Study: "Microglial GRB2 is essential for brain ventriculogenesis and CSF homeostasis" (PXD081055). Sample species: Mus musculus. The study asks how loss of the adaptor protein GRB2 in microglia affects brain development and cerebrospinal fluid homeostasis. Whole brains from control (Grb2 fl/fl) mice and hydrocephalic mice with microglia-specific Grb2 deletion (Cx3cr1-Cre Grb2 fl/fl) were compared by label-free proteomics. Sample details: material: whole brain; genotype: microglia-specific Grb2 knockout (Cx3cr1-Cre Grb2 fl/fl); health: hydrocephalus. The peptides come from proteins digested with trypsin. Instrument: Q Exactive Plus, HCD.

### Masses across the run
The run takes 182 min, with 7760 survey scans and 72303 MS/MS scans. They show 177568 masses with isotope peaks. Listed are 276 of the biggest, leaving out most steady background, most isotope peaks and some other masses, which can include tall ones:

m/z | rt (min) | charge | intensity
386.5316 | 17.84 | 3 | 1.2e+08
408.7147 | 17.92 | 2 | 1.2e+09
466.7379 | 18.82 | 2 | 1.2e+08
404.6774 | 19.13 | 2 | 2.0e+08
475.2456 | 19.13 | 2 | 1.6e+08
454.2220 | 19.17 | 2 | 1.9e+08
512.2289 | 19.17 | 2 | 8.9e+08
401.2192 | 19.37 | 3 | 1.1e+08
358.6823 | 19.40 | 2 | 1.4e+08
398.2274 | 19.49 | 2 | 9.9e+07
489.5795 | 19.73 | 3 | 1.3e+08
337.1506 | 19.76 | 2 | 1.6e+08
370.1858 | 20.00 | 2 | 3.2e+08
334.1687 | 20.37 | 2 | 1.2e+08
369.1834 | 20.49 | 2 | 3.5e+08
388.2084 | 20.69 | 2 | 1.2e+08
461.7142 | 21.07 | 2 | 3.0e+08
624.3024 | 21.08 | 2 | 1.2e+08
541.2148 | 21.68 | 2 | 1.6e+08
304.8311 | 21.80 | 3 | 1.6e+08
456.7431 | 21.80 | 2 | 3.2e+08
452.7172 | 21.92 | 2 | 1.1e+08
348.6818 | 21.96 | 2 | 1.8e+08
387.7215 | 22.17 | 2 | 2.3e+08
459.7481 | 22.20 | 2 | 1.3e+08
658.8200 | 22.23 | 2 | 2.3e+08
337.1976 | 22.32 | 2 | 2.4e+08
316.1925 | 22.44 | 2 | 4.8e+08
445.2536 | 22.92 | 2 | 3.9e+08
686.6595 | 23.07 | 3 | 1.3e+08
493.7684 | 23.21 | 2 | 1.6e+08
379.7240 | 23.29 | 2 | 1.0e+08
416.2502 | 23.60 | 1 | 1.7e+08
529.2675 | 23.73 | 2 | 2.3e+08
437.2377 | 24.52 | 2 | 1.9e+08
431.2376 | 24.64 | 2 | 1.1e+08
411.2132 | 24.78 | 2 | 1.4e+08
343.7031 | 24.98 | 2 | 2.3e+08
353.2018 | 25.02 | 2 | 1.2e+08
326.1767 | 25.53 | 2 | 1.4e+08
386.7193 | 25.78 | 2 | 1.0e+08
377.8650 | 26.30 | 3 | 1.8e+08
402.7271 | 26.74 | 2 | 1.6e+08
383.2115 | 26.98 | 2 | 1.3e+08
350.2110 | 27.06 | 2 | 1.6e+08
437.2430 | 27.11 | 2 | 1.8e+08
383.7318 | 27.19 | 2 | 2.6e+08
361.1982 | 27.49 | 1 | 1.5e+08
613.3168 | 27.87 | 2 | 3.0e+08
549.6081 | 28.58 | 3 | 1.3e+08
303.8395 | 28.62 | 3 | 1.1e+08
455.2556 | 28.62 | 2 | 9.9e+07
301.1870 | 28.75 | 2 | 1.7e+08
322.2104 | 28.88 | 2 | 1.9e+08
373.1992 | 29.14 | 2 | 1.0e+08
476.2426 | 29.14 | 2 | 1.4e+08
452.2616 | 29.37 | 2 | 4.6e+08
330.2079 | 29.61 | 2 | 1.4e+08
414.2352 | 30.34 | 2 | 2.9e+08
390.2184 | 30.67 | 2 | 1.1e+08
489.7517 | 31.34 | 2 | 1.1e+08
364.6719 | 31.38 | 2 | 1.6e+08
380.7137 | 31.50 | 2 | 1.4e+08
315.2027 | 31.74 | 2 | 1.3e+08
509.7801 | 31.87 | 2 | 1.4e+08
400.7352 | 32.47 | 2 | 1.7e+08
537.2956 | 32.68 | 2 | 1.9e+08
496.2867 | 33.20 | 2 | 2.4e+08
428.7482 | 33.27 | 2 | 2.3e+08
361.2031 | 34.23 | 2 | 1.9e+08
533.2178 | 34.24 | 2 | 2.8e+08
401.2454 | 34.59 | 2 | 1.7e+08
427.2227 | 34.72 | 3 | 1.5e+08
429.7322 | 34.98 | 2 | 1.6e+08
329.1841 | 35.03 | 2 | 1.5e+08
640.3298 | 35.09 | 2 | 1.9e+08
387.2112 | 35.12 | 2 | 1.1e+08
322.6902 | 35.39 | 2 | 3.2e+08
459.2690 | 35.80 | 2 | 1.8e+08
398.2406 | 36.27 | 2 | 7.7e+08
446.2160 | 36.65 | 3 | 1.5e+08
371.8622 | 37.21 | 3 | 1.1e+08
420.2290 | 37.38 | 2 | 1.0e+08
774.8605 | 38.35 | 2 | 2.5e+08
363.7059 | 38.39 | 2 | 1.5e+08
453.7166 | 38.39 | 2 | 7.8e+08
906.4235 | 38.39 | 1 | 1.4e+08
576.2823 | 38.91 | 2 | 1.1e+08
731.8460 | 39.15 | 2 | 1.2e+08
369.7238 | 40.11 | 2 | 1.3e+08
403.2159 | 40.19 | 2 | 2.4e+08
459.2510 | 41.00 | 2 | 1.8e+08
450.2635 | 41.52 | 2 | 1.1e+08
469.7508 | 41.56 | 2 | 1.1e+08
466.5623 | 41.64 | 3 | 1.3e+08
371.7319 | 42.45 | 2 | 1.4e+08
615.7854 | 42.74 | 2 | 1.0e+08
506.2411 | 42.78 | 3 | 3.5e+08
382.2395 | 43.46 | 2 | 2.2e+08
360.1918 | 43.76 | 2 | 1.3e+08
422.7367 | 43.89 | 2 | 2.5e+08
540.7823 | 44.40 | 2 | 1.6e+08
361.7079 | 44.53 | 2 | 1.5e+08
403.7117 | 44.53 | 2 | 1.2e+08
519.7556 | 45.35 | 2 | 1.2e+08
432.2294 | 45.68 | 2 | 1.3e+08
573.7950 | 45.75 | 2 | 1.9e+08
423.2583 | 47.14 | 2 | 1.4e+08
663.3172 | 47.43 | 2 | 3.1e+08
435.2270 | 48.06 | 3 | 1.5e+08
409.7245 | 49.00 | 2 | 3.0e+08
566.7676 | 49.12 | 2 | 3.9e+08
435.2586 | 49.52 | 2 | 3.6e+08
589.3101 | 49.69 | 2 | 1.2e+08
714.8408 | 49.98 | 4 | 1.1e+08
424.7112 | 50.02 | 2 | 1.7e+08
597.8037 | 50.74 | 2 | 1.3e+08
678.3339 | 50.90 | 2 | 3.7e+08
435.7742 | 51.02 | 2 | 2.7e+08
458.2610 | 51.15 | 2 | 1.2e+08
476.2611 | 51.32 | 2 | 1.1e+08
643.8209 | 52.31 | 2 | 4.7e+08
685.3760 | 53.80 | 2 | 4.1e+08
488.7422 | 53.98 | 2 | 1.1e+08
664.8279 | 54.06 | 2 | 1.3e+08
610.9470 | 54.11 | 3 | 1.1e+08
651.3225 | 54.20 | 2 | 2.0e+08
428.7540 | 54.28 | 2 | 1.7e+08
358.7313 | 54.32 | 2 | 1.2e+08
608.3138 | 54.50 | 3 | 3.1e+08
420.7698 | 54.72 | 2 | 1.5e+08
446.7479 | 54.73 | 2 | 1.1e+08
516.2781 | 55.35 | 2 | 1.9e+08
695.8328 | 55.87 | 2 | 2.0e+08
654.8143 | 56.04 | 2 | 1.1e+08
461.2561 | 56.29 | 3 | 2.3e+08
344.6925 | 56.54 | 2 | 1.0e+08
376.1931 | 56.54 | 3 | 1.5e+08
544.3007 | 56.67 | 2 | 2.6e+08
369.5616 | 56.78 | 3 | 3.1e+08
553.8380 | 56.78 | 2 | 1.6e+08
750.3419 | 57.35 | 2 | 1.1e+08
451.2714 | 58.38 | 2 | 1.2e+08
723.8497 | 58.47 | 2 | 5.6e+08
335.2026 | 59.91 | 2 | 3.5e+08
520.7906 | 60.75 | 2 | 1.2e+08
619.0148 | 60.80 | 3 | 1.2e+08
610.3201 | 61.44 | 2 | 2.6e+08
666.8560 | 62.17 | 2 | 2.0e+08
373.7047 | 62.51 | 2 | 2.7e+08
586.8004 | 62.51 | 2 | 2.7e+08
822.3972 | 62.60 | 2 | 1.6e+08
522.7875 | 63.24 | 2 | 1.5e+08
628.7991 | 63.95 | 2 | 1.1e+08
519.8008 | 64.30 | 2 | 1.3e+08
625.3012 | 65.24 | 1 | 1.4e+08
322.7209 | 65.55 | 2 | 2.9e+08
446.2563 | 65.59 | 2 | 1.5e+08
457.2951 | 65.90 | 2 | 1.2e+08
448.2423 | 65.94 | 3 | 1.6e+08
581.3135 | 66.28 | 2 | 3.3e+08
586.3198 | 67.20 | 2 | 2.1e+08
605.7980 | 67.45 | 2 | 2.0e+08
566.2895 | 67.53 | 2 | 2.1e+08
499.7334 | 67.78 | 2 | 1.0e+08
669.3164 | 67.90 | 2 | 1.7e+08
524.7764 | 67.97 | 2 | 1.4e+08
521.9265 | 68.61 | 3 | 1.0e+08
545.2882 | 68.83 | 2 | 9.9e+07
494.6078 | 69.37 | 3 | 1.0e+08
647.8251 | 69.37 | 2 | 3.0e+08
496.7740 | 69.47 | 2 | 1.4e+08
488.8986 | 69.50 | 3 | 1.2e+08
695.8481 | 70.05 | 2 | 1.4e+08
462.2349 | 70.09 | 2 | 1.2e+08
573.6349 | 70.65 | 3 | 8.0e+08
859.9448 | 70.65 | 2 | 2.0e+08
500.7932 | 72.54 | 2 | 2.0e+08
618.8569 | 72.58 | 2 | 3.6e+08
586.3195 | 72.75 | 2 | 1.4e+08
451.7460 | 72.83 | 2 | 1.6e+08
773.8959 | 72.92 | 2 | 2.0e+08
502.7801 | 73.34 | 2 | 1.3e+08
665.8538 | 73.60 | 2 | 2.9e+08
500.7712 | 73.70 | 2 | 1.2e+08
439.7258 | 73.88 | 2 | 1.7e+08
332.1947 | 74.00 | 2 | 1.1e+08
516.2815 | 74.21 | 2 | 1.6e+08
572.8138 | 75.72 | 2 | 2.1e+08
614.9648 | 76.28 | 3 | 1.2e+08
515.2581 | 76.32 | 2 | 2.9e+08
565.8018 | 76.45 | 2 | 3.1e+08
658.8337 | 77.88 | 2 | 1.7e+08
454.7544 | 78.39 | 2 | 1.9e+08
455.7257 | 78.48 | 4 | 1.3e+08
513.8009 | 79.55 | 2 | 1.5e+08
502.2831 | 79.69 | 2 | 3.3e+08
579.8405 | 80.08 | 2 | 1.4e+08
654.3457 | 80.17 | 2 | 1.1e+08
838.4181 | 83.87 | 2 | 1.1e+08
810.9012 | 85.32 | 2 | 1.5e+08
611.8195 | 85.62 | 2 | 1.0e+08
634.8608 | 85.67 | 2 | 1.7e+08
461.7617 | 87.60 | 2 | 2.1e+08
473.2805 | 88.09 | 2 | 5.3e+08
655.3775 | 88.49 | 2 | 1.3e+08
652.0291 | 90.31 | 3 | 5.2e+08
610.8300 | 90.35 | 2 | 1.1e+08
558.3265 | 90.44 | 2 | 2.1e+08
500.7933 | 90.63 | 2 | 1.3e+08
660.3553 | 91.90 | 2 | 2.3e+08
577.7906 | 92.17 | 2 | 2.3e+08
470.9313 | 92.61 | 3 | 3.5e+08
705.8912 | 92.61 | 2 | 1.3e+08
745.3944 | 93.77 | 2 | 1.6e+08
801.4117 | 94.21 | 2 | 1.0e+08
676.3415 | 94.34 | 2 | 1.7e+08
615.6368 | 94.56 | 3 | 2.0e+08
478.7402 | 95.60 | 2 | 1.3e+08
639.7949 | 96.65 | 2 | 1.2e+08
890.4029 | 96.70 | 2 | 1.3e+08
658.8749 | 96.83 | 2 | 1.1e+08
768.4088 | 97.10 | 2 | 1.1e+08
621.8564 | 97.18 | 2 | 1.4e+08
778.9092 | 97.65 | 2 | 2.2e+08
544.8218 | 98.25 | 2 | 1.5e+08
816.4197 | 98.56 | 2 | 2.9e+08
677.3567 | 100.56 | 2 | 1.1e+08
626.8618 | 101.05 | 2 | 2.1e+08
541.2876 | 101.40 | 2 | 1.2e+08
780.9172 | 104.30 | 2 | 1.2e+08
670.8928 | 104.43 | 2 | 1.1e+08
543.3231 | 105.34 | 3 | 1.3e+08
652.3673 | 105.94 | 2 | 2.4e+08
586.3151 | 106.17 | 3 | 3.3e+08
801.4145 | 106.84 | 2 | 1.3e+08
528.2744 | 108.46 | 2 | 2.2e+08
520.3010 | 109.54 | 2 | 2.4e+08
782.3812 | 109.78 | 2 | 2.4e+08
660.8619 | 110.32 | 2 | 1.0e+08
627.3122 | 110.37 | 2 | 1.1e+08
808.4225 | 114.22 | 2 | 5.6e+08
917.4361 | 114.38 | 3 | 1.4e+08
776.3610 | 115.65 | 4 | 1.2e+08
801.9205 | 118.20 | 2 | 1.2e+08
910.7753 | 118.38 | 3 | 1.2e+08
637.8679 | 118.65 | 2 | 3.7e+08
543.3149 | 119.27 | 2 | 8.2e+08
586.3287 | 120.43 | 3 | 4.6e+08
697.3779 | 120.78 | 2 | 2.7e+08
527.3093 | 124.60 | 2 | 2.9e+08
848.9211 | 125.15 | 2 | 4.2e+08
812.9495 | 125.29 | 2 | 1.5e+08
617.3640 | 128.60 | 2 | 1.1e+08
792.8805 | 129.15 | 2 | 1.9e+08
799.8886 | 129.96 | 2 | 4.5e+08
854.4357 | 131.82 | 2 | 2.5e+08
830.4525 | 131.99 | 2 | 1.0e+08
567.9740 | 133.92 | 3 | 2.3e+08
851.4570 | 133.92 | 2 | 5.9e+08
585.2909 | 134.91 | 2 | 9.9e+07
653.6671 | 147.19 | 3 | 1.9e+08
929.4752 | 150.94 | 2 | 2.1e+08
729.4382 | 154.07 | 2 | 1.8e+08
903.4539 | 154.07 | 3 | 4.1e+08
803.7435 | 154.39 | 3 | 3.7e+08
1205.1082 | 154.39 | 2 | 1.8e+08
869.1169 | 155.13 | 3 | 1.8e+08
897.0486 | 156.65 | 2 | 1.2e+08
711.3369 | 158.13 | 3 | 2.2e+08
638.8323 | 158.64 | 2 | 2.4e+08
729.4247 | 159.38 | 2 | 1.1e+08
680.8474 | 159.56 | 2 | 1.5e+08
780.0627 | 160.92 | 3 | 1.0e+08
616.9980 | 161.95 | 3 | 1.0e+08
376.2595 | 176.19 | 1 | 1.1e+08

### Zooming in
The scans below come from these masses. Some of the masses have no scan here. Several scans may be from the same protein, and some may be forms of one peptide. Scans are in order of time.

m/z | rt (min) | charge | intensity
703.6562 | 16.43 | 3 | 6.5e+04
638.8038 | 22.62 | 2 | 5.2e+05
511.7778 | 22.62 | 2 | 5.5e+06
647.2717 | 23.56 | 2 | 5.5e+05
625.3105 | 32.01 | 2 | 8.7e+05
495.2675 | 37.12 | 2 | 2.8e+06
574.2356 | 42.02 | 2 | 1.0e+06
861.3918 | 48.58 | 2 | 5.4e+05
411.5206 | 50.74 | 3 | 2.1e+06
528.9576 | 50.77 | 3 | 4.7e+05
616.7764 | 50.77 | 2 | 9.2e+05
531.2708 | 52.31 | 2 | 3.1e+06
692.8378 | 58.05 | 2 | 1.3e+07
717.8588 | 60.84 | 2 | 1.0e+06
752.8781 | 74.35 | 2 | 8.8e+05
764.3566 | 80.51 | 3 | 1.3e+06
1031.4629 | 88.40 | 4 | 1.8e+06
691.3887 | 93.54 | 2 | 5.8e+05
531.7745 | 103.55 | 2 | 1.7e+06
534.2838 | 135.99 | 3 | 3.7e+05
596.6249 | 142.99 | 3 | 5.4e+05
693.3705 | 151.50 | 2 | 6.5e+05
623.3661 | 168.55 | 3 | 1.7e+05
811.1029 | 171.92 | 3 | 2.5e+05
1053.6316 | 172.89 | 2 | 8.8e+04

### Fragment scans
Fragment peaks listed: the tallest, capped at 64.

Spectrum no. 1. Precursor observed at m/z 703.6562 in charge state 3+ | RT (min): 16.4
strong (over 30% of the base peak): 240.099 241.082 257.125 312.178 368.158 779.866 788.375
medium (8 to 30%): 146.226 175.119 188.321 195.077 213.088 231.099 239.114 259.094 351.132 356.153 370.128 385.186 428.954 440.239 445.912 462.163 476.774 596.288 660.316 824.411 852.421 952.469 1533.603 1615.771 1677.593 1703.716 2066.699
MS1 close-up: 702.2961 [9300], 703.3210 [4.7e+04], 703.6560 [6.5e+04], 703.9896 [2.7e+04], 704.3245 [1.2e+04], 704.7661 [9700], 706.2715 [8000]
Peak assignments: 175.12 = y1, 312.18 = y2, 440.24 = y3, 824.41 = y6, 952.47 = y7, 259.09 = b2, 596.29 = y9-NH3^2, 660.32 = y10-NH3^2, 788.38 = y12-NH3^2, 241.08 = b2-H2O, 370.13 = b3-H2O, 231.10 = a2, 385.19 = internal-QQQ
Rank 1: EEEQQQQQQQQQQQHR selected as M+1 [high, 90%]

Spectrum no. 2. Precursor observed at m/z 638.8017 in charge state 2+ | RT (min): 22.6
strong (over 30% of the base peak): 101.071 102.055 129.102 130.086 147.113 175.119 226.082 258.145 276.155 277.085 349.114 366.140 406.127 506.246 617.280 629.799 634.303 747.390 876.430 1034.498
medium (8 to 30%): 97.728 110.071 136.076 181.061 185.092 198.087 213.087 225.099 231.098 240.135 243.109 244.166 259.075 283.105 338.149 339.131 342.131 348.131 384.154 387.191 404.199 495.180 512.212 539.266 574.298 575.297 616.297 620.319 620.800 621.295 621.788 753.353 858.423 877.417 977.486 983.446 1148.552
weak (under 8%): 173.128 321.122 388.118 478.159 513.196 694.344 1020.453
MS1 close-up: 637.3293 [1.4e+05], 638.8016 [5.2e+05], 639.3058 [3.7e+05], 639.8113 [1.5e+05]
Peak assignments: 147.11 = y1, 276.16 = y2, 506.25 = y4, 634.30 = y5, 747.39 = y6, 876.43 = y7, 977.49 = y8, 1034.50 = y9, 1148.55 = y10, 243.11 = b2, 129.10 = y1-H2O, 130.09 = y1-NH3, 258.15 = y2-H2O, 387.19 = y3-H2O, 616.30 = y5-H2O, 617.28 = y5-NH3, 858.42 = y7-H2O, 225.10 = b2-H2O, 226.08 = b2-NH3, 283.11 = b3-NH3, 384.15 = b4-NH3, 512.21 = b5-H2O, 513.20 = b5-NH3, 753.35 = b7-H2O, 983.45 = b9-H2O, 101.07 = a1, 629.80 = prec-H2O^2, 213.09 = internal-TE-H2O, 231.10 = internal-TE, 102.06 = imm(E)
Rank 1: QNGTELQTEEK [very high, 99%]

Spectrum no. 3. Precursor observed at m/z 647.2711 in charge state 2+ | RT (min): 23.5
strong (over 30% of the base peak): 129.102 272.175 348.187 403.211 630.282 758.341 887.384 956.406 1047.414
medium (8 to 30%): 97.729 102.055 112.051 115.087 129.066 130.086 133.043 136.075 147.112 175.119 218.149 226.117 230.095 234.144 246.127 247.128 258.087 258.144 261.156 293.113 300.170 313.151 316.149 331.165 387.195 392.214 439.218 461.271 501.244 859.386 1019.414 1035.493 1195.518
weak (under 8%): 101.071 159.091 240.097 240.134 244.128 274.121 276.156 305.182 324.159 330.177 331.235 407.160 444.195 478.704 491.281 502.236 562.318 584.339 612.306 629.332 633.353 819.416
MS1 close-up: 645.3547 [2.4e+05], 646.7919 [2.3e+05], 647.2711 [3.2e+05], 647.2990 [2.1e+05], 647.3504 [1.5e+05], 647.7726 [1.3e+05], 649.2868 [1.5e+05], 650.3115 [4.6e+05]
Peak assignments: 247.13 = y2, 407.16 = y3, 501.24 = b5, 630.28 = b6, 758.34 = b7, 887.38 = b8, 444.20 = b8^2, 1047.41 = b9, 859.39 = a8, 1019.41 = a9, 101.07 = imm(Q), 102.06 = imm(E), 133.04 = imm(C(cam))
Rank 1: RASGEEQEC(cam)LD [very high, 99%]
Likely also present: PC(cam)SEDAAAVSASK (2+), giving 147.11 = y1, 234.14 = y2, 305.18 = y3, 392.21 = y4, 491.28 = y5, 562.32 = y6, 633.35 = y7, 819.42 = y9, 1035.49 = y11, 1195.52 = y12

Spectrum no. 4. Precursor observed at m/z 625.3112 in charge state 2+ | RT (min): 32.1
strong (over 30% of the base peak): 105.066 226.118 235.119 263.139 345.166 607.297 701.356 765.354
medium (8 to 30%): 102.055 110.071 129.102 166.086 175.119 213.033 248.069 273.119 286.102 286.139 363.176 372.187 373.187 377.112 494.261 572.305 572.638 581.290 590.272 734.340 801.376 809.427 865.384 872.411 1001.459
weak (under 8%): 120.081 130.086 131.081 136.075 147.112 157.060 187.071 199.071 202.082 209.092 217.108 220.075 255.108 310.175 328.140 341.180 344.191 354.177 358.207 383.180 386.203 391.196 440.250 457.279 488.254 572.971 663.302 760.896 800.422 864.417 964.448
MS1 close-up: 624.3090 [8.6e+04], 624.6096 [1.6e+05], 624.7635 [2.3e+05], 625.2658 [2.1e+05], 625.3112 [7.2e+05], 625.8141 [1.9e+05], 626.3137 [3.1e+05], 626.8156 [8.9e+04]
Peak assignments: 175.12 = y1, 765.35 = y7, 383.18 = y7^2, 864.42 = y8, 386.20 = b5, 701.36 = y7-CH4SO, 800.42 = y8-CH4SO, 358.21 = a5
Rank 1: LSGGAVPSASM(ox)TR [high, 90%]

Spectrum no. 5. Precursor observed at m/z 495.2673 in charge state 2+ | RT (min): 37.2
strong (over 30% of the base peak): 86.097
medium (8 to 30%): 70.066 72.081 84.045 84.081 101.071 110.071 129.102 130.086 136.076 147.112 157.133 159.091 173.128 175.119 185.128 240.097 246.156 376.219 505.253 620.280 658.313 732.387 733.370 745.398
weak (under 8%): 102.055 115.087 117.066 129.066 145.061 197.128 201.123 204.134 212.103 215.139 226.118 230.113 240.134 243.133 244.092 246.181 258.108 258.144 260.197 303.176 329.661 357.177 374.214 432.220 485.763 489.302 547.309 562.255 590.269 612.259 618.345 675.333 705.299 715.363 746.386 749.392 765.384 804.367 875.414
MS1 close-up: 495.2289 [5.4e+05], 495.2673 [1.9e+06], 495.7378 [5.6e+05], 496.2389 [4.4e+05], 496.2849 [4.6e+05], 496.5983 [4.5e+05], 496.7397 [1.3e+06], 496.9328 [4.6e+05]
Peak assignments: 147.11 = y1, 376.22 = y3, 489.30 = y4, 618.35 = y5, 732.39 = y6, 145.06 = b2, 258.14 = b3, 715.36 = b7, 129.10 = y1-H2O, 130.09 = y1-NH3, 240.13 = b3-H2O, 117.07 = a2, 357.18 = internal-INE, 84.05 = imm(E-H2O), 84.08 = imm(K-NH3), 86.10 = imm(L/I), 101.07 = imm(Q), 102.06 = imm(E)
Rank 1: GSINELTQK [very high, 99%]
Likely also present: EQLDMAGAR (2+), giving 175.12 = y1, 246.16 = y2, 258.11 = b2, 303.18 = y3, 374.21 = y4, 505.25 = y5, 620.28 = y6

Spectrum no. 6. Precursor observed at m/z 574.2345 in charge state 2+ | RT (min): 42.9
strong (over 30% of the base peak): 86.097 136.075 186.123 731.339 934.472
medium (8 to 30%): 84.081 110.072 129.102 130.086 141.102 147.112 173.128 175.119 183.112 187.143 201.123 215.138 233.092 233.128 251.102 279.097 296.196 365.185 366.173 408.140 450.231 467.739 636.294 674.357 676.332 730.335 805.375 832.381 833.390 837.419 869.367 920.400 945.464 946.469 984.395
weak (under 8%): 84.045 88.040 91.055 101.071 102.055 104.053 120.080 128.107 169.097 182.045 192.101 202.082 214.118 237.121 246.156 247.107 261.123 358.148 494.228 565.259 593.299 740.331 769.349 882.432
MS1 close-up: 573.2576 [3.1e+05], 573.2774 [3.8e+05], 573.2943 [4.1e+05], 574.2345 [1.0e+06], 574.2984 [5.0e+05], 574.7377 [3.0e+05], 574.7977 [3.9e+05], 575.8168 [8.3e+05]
Peak assignments: 147.11 = y1, 365.19 = y3, 494.23 = y4, 593.30 = y5, 740.33 = y6, 869.37 = y7, 984.40 = y8, 279.10 = b2, 408.14 = b3, 129.10 = y1-H2O, 130.09 = y1-NH3, 261.12 = y2-NH3, 676.33 = y6-CH4SO, 805.38 = y7-CH4SO, 920.40 = y8-CH4SO, 251.10 = a2, 84.05 = imm(E-H2O), 84.08 = imm(K-NH3), 88.04 = imm(D), 102.06 = imm(E), 104.05 = imm(M), 136.08 = imm(Y)
Rank 1: YDEM(ox)VESMK [very high, 99%]

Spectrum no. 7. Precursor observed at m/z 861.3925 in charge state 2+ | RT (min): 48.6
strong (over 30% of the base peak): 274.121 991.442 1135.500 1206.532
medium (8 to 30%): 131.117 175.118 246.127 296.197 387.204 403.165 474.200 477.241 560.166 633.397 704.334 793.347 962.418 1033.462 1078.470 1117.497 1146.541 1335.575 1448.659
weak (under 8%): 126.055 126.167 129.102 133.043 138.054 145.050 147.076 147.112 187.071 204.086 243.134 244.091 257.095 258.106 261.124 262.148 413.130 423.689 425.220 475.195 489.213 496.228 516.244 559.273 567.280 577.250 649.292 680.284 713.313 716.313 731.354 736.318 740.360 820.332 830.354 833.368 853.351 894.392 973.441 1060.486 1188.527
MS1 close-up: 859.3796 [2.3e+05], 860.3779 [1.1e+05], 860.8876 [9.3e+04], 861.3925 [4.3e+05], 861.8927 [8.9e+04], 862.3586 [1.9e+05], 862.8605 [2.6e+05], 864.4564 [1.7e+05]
Peak assignments: 175.12 = y1, 262.15 = y2, 477.24 = y4, 649.29 = y6, 736.32 = y7, 793.35 = y8, 894.39 = y9, 991.44 = y10, 496.23 = y10^2, 1078.47 = y11, 1135.50 = y12, 1206.53 = y13, 1335.58 = y14, 1448.66 = y15, 274.12 = b2, 387.20 = b3, 516.24 = b4, 973.44 = y10-H2O, 1117.50 = y12-H2O, 1188.53 = y13-H2O, 716.31 = y15-NH3^2, 246.13 = a2, 243.13 = internal-LE, 244.09 = internal-DQ, 258.11 = internal-EAG, 403.17 = internal-C(cam)LE, 474.20 = internal-C(cam)LEA, 133.04 = imm(C(cam))
Rank 1: IC(cam)LEAGSPTGSGDQSSR [very high, 99%]

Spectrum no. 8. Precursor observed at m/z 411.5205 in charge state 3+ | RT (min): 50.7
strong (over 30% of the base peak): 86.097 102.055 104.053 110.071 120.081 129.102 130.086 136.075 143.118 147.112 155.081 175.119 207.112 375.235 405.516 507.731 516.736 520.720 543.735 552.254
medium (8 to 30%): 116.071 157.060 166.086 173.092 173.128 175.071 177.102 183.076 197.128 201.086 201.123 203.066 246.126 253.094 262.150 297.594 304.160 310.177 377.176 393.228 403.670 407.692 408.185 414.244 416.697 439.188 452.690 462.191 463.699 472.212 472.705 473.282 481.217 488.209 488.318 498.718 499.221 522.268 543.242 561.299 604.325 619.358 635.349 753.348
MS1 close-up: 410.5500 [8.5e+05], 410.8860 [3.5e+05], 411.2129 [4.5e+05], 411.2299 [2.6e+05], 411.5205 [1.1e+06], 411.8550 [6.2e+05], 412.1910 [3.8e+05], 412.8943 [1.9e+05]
Peak assignments: 147.11 = y1, 310.18 = y2, 481.22 = y8^2, 516.74 = y9^2, 552.25 = y10^2, 201.09 = b2, 129.10 = y1-H2O, 130.09 = y1-NH3, 472.21 = y8-H2O^2, 472.71 = y8-NH3^2, 507.73 = y9-H2O^2, 183.08 = b2-H2O, 102.06 = a1, 173.09 = a2, 405.52 = prec-H2O^3, 86.10 = imm(L/I), 136.08 = imm(Y)
Rank 1: EAAENSLVAYK and a calcium ion in place of two protons (+37.947 Da), position not fixed by the fragments [high, 90%]

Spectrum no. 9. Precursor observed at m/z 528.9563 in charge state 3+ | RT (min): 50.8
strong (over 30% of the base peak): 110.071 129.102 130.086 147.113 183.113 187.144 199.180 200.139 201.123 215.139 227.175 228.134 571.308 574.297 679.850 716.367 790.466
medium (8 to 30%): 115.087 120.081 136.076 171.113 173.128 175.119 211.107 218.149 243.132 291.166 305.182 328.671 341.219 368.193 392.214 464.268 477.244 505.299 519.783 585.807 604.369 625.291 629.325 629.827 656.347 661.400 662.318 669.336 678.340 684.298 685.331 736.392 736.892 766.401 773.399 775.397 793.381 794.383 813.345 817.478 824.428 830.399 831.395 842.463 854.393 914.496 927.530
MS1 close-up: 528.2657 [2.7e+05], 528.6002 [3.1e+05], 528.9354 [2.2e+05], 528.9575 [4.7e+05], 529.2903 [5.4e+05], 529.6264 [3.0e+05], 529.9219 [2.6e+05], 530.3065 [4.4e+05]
Peak assignments: 147.11 = y1, 218.15 = y2, 305.18 = y3, 392.21 = y4, 505.30 = y5, 604.37 = y6, 790.47 = y8, 927.53 = y9, 464.27 = y9^2, 585.81 = y11^2, 629.33 = y12^2, 679.85 = y13^2, 736.39 = y14^2, 227.18 = b2, 129.10 = y1-H2O, 130.09 = y1-NH3, 200.14 = y2-H2O, 201.12 = y2-NH3, 519.78 = y10-NH3^2, 199.18 = a2, 110.07 = imm(H), 629.83 = y12^2 M+1, 736.89 = y14^2 M+1
Rank 1: ILTSDQHSVVISSAK [very high, 99%]

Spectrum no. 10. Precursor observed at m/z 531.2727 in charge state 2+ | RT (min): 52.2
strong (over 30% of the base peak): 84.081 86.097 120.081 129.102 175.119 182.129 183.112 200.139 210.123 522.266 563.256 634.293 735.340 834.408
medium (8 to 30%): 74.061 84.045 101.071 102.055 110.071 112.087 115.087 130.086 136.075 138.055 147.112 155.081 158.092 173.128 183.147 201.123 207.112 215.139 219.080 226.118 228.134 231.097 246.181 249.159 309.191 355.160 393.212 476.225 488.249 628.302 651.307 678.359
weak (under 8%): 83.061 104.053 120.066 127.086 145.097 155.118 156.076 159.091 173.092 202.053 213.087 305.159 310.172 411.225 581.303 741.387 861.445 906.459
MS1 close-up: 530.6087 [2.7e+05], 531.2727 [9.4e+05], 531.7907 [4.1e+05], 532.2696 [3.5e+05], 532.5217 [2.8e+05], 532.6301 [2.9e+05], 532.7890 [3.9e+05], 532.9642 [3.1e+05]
Peak assignments: 175.12 = y1, 476.23 = y3, 563.26 = y4, 634.29 = y5, 735.34 = y6, 834.41 = y7, 228.13 = b2, 158.09 = y1-NH3, 210.12 = b2-H2O, 309.19 = b3-H2O, 310.17 = b3-NH3, 411.23 = b4-NH3, 101.07 = a1, 200.14 = a2, 522.27 = prec-H2O^2, 74.06 = imm(T), 84.05 = imm(Q-NH3), 112.09 = imm(R-NH3), 159.09 = imm(W)
Rank 1: QVVTASWDR [very high, 99%]

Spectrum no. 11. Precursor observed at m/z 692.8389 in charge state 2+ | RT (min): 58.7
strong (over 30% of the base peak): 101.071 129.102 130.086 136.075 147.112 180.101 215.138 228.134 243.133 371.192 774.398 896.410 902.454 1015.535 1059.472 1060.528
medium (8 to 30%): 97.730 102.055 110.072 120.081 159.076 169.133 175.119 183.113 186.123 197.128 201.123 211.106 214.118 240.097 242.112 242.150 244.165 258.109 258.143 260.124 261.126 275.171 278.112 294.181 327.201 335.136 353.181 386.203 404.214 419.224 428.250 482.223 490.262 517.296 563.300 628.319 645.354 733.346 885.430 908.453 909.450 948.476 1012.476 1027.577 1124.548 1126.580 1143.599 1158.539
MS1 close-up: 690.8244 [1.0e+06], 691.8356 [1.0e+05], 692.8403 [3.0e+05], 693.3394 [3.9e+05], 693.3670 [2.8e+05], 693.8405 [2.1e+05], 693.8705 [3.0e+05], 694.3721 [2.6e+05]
Peak assignments: 147.11 = y1, 294.18 = y2, 1012.48 = y8, 159.08 = b2, 260.12 = b3, 129.10 = y1-H2O, 130.09 = y1-NH3, 948.48 = y8-CH4SO, 242.11 = b3-H2O, 101.07 = imm(Q), 102.06 = imm(E), 120.08 = imm(F)
Rank 1: TGTLTQNEM(ox)VFK [high, 90%]

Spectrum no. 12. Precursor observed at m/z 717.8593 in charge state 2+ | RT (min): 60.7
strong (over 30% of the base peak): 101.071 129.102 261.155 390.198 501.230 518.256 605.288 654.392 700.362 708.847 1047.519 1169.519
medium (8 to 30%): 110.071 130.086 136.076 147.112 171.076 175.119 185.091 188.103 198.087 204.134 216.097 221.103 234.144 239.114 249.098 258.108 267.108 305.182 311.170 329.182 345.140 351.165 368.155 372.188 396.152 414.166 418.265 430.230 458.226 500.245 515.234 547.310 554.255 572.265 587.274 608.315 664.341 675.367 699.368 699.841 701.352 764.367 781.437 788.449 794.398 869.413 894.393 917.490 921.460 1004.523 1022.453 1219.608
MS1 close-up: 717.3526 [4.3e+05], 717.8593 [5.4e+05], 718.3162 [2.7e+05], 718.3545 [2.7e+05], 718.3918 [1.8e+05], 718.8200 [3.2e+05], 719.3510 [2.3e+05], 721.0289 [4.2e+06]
Peak assignments: 147.11 = y1, 234.14 = y2, 305.18 = y3, 418.27 = y4, 547.31 = y5, 675.37 = y6, 788.45 = y7, 917.49 = y8, 1004.52 = y9, 1219.61 = y12, 216.10 = b2, 129.10 = y1-H2O, 130.09 = y1-NH3, 198.09 = b2-H2O, 101.07 = a1, 188.10 = a2, 708.85 = prec-H2O^2, 458.23 = internal-SEIQ
Rank 1: QSGGTSEIQELASK [very high, 99%]

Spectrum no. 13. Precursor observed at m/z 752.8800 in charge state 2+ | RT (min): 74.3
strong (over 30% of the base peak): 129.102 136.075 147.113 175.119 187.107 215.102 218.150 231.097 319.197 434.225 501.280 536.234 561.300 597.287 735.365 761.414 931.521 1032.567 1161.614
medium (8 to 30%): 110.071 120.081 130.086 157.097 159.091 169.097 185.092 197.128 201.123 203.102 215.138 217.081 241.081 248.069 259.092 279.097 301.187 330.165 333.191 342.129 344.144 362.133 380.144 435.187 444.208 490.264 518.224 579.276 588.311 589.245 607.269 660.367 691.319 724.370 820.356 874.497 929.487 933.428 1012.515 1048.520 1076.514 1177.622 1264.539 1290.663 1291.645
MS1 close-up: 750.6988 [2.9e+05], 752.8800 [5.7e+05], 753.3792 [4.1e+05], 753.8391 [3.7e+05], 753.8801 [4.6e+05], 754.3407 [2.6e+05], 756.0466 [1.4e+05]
Peak assignments: 175.12 = y1, 490.26 = y4, 561.30 = y5, 660.37 = y6, 761.41 = y7, 874.50 = y8, 931.52 = y9, 1032.57 = y10, 1161.61 = y11, 1290.66 = y12, 215.10 = b2, 344.14 = b3, 187.11 = a2
Rank 1: DVEETGITVASVER [very high, 99%]
Likely also present: ELSDEIEDYTHR (2+), giving 330.17 = b3, 691.32 = y5, 820.36 = y6, 1264.54 = y10

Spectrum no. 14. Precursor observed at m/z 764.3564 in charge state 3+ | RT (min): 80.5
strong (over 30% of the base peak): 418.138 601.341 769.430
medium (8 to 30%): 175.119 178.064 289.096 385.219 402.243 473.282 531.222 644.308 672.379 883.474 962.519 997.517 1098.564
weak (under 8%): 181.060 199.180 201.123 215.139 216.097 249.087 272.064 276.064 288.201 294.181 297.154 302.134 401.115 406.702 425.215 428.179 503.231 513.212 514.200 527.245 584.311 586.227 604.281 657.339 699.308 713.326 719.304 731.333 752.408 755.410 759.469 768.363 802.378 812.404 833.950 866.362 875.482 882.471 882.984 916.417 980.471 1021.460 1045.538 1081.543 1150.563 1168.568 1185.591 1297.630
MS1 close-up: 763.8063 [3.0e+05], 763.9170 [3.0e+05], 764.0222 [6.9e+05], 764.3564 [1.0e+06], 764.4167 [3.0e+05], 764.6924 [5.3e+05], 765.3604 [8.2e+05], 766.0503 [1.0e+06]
Peak assignments: no ion series assigned
Rank 1: unassigned

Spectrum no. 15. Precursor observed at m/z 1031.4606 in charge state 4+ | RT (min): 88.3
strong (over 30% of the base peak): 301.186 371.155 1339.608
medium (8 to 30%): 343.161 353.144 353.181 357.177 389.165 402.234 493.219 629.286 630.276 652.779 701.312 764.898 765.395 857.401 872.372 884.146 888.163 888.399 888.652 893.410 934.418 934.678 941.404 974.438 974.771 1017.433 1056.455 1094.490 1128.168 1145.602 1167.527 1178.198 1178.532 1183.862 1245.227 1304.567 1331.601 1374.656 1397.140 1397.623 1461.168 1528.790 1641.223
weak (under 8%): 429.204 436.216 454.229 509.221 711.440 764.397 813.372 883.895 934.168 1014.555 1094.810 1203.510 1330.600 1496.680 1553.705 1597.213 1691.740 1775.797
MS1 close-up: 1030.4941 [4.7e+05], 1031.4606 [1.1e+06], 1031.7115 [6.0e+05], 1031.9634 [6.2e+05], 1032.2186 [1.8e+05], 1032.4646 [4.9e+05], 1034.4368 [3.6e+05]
Peak assignments: 493.22 = y4, 630.28 = y5, 701.31 = y6, 857.40 = y8, 429.20 = y8^2, 509.22 = y9^2, 1203.51 = y10, 1304.57 = y11, 652.78 = y11^2, 941.40 = y16^2, 1339.61 = y23^2, 893.41 = y23^3, 1397.14 = y24^2, 1461.17 = y26^2, 974.44 = y26^3, 1496.68 = y27^2, 1597.21 = y29^2, 1183.86 = y33^3, 1245.23 = y35^3, 1017.43 = b11, 1330.60 = b15, 1553.71 = b30^2, 353.18 = internal-PSPA, 357.18 = internal-SPAT, 454.23 = internal-PSPAT, 974.77 = y26^3 M+1
Rank 1: (carb)-ASSTPSPATSSNAGADPNTTNLRPTTYDTWC(cam)GVAHGC(cam)TR [very low, 30%]

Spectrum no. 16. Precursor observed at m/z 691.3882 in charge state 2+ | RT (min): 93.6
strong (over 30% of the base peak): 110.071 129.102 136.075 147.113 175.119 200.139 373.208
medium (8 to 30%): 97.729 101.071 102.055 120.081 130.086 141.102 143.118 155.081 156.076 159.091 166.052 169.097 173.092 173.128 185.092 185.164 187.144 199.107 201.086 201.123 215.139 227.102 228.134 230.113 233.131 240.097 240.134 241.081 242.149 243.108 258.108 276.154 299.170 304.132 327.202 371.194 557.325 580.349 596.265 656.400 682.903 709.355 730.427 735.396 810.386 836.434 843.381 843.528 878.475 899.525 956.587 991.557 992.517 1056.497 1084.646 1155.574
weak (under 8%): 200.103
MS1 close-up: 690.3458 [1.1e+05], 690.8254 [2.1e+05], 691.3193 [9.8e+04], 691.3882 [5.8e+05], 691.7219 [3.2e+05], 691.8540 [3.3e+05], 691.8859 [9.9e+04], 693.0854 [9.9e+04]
Peak assignments: 147.11 = y1, 276.15 = y2, 373.21 = y3, 557.33 = y5, 656.40 = y6, 258.11 = b2, 371.19 = b3, 129.10 = y1-H2O, 130.09 = y1-NH3, 240.10 = b2-H2O, 241.08 = b2-NH3, 596.27 = b5-NH3, 709.36 = b6-NH3, 878.48 = b8-H2O, 991.56 = b9-H2O, 101.07 = a1, 230.11 = a2, 327.20 = internal-NLV, 102.06 = imm(E)
Rank 1: QELQNLVAIPEK [very high, 99%]

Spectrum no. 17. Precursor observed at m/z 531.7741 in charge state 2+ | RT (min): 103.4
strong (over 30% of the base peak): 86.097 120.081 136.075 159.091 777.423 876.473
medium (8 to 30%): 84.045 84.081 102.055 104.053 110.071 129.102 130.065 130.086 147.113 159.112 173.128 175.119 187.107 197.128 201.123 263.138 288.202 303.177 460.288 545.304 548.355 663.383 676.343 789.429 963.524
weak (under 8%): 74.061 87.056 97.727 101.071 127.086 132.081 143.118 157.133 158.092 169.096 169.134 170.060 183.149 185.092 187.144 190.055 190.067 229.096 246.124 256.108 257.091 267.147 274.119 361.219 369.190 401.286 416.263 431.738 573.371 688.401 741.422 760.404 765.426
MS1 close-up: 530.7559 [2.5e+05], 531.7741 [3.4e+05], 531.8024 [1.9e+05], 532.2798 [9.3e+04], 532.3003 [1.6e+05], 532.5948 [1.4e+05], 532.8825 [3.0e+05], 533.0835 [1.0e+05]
Peak assignments: 175.12 = y1, 288.20 = y2, 416.26 = y3, 545.30 = y4, 676.34 = y5, 789.43 = y6, 274.12 = b2, 158.09 = y1-NH3, 256.11 = b2-H2O, 369.19 = b3-H2O, 246.12 = a2, 84.05 = imm(E-H2O), 86.10 = imm(L/I), 101.07 = imm(Q), 102.06 = imm(E), 104.05 = imm(M), 159.09 = imm(W)
Rank 1: WSLMEQIR [very high, 99%]
Likely also present: VSVNDFIIR (2+), giving 187.11 = b2, 401.29 = y3, 548.36 = y4, 663.38 = y5, 777.42 = y6, 963.52 = y8

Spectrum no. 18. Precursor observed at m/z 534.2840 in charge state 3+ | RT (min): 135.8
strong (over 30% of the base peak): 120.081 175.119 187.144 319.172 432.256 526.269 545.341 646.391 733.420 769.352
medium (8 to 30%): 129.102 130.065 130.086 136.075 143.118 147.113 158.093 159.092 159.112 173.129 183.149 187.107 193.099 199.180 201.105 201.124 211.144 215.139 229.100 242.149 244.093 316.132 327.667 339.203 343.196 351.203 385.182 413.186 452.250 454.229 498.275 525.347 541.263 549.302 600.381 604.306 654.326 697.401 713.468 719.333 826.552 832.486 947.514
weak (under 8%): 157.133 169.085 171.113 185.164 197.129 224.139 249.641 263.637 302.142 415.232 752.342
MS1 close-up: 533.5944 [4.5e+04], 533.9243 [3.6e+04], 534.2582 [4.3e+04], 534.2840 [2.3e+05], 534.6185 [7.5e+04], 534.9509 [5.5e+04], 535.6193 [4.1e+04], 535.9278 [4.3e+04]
Peak assignments: 175.12 = y1, 319.17 = y3, 432.26 = y4, 545.34 = y5, 646.39 = y6, 733.42 = y7, 832.49 = y8, 947.51 = y9, 229.10 = b2, 316.13 = b3, 413.19 = b4, 526.27 = b5, 654.33 = b6, 769.35 = b7, 158.09 = y1-NH3, 302.14 = y3-NH3, 415.23 = y4-NH3, 201.11 = a2, 498.28 = a5, 143.12 = internal-IG-CO, 159.11 = internal-VS-CO, 171.11 = internal-IG, 183.15 = internal-PL-CO, 187.11 = internal-VS, 187.14 = internal-TI-CO, 197.13 = internal-TI-H2O, 211.14 = internal-PL, 215.14 = internal-TI, 242.15 = internal-LQ, 244.09 = internal-QD, 339.20 = internal-PLQ, 454.23 = internal-PLQD
Rank 1: PMSPLQDVSTIIGSR [very high, 99%]

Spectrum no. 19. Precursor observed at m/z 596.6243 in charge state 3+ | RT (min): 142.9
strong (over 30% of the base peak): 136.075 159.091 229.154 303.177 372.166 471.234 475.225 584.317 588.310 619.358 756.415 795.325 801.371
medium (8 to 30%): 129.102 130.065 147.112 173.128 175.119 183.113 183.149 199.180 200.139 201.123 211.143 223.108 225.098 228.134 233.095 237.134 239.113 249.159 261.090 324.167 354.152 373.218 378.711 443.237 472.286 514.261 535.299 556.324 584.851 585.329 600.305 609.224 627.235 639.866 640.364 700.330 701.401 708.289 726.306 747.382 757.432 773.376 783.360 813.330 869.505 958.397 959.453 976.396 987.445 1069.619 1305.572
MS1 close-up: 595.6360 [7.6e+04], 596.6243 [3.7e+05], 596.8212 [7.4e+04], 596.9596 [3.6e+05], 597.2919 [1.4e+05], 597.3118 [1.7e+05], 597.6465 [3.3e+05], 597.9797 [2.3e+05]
Peak assignments: no ion series assigned
Rank 1: no confident match

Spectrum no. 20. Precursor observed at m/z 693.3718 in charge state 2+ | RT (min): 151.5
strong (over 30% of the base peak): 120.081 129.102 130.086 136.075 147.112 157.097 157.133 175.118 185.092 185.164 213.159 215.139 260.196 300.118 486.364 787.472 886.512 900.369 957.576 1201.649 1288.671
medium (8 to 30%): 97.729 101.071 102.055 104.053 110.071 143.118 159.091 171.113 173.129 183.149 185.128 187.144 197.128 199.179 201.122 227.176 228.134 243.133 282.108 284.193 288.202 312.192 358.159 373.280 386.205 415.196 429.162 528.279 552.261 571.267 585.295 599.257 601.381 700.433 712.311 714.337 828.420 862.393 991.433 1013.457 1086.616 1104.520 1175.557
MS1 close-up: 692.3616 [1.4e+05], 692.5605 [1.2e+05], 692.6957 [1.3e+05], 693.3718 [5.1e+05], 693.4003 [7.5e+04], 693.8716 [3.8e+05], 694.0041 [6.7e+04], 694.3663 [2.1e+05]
Peak assignments: 147.11 = y1, 260.20 = y2, 373.28 = y3, 486.36 = y4, 787.47 = y6, 957.58 = y8, 1086.62 = y9, 1201.65 = y10, 1288.67 = y11, 185.09 = b2, 300.12 = b3, 429.16 = b4, 900.37 = b8, 1013.46 = b9, 129.10 = y1-H2O, 130.09 = y1-NH3, 282.11 = b3-H2O, 157.10 = a2, 143.12 = internal-GL-CO, 171.11 = internal-GL, 199.18 = internal-IL-CO, 227.18 = internal-IL, 415.20 = internal-LWD, 528.28 = internal-LWDI, 102.06 = imm(E), 159.09 = imm(W)
Rank 1: PSDEGLWDILIK [very high, 99%]

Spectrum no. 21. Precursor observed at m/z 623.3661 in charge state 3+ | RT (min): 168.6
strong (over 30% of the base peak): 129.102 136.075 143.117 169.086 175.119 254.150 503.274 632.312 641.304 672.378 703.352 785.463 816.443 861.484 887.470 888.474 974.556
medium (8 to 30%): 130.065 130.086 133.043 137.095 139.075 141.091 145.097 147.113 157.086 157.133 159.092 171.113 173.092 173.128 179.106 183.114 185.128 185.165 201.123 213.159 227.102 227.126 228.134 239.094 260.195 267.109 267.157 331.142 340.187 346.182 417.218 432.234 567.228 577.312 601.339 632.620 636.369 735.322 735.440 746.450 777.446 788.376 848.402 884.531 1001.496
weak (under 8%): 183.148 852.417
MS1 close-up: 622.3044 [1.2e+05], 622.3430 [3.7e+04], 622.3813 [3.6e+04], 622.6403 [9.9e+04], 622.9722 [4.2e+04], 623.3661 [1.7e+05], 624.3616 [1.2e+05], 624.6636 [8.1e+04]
Peak assignments: 175.12 = y1, 346.18 = y3, 417.22 = y4, 601.34 = y6, 672.38 = y7, 785.46 = y8, 884.53 = y9, 228.13 = b2
Rank 1: INLSLSALGNVIAALAGNR selected as M+1 [high, 90%]

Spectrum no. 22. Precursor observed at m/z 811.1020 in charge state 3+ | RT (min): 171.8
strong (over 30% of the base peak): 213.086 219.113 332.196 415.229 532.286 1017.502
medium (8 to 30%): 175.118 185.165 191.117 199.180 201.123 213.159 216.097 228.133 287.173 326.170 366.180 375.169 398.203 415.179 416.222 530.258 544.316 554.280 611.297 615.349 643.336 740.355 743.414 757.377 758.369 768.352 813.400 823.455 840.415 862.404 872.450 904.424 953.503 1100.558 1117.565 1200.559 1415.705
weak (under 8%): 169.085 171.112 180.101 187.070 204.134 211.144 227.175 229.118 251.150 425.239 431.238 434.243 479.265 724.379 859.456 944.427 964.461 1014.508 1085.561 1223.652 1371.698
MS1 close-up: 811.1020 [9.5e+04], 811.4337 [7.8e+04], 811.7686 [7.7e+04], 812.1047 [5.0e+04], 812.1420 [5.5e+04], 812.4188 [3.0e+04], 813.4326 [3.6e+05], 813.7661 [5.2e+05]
Peak assignments: 204.13 = y2, 415.23 = y4, 530.26 = y5, 643.34 = y6, 757.38 = y7, 904.42 = y8, 1017.50 = y9, 1415.71 = y13, 219.11 = b2, 332.20 = b3, 398.20 = y4-NH3, 740.36 = y7-NH3, 840.42 = y8-CH4SO, 953.50 = y9-CH4SO, 191.12 = a2, 171.11 = internal-GL, 185.17 = internal-LV-CO, 187.07 = internal-EG, 199.18 = internal-LI-CO, 201.12 = internal-DL-CO, 213.09 = internal-PD, 213.16 = internal-LV, 227.18 = internal-LI, 228.13 = internal-NI, 229.12 = internal-DL, 326.17 = internal-PDL, 375.17 = internal-LM(ox)N, 425.24 = internal-PDLV, 554.28 = internal-PDLVE
Rank 1: FALIFPDLVEGLVLM(ox)NIDPNGK [high, 90%]

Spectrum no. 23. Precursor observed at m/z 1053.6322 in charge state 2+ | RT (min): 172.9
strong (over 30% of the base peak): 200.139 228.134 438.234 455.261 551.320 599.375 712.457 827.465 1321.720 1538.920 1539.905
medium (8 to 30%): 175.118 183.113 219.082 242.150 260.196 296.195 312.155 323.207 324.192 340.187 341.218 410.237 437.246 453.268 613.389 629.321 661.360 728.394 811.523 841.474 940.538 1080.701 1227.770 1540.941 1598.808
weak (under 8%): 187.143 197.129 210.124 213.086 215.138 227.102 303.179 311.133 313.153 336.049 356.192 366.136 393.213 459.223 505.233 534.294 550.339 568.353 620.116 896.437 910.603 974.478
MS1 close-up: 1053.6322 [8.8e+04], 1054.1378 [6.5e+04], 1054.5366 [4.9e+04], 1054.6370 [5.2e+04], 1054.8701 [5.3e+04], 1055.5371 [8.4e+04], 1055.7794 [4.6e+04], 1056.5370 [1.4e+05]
Peak assignments: 260.20 = y2, 599.38 = y5, 712.46 = y6, 811.52 = y7, 910.60 = y8, 1080.70 = y10, 1227.77 = y11, 1538.92 = y14, 228.13 = b2, 341.22 = b3, 455.26 = b4, 210.12 = b2-H2O, 323.21 = b3-H2O, 324.19 = b3-NH3, 437.25 = b4-H2O, 438.23 = b4-NH3, 550.34 = b5-H2O, 551.32 = b5-NH3, 200.14 = a2, 213.09 = internal-PD, 312.16 = internal-PDV, 340.19 = internal-PLE, 453.27 = internal-LPLE, 459.22 = internal-PDVF
Rank 1: QVLNLPDVFGLVVLPLELK [very high, 99%]

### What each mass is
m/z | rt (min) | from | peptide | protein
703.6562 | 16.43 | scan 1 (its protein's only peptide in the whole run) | EEEQQQQQQQQQQQHR selected as M+1 | Lemd3 (rests on one peptide)
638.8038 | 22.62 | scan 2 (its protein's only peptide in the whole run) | QNGTELQTEEK | Map9 (rests on one peptide)
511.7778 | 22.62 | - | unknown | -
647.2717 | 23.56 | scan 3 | RASGEEQEC(cam)LD | Purg
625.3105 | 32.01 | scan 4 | LSGGAVPSASM(ox)TR | Ndrg4
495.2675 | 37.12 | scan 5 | GSINELTQK | Eea1
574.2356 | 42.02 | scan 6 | YDEM(ox)VESMK | Ywhae
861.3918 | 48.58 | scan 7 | IC(cam)LEAGSPTGSGDQSSR | Amer2
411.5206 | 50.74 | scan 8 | EAAENSLVAYK and a calcium ion in place of two protons (+37.947 Da), position not fixed by the fragments | Ywhae
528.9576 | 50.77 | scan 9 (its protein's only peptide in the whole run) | ILTSDQHSVVISSAK | Dgkd (rests on one peptide)
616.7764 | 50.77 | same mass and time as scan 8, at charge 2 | EAAENSLVAYK plus a calcium ion in place of two protons (+37.947 Da), site not determined | Ywhae
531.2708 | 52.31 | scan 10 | QVVTASWDR | Wdr37
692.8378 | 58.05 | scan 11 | TGTLTQNEM(ox)VFK | Atp9a (or a close relative)
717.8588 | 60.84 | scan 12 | QSGGTSEIQELASK | Purg
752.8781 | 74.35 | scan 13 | DVEETGITVASVER | Zc3h15
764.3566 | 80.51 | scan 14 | unknown | -
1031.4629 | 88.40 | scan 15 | (carb)-ASSTPSPATSSNAGADPNTTNLRPTTYDTWC(cam)GVAHGC(cam)TR (only a guess) | Gad1, if the peptide is right
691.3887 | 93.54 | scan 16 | QELQNLVAIPEK | Bmerb1
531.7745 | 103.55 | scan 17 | WSLMEQIR | Relch
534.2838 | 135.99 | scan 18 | PMSPLQDVSTIIGSR | Relch
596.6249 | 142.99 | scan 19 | unknown | -
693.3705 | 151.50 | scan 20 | PSDEGLWDILIK | Sdk2
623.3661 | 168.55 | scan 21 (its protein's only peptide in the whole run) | INLSLSALGNVIAALAGNR selected as M+1 | Kif3c (rests on one peptide)
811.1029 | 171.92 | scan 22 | FALIFPDLVEGLVLM(ox)NIDPNGK | Ndrg4
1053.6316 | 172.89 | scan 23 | QVLNLPDVFGLVVLPLELK | Fbxo7

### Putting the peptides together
- Scans 3 and 12: 2 peptides of Purine-rich element-binding protein gamma (Purg, Q8R4E6). These scans cover residues 53-66 and 340-350 of its 350 residues.
- Scans 4 and 22: 2 peptides of Protein NDRG4 (Ndrg4, Q8BTG7). These scans cover residues 123-144 and 297-309 of its 352 residues.
- Scans 6 and 8: 2 peptides of 14-3-3 protein epsilon (Ywhae, P62259). These scans cover residues 20-28 and 143-153 of its 255 residues.
- Scans 17 and 18: 2 peptides of RAB11-binding protein RELCH (Relch, Q148V7). These scans cover residues 374-381 and 790-804 of its 1216 residues.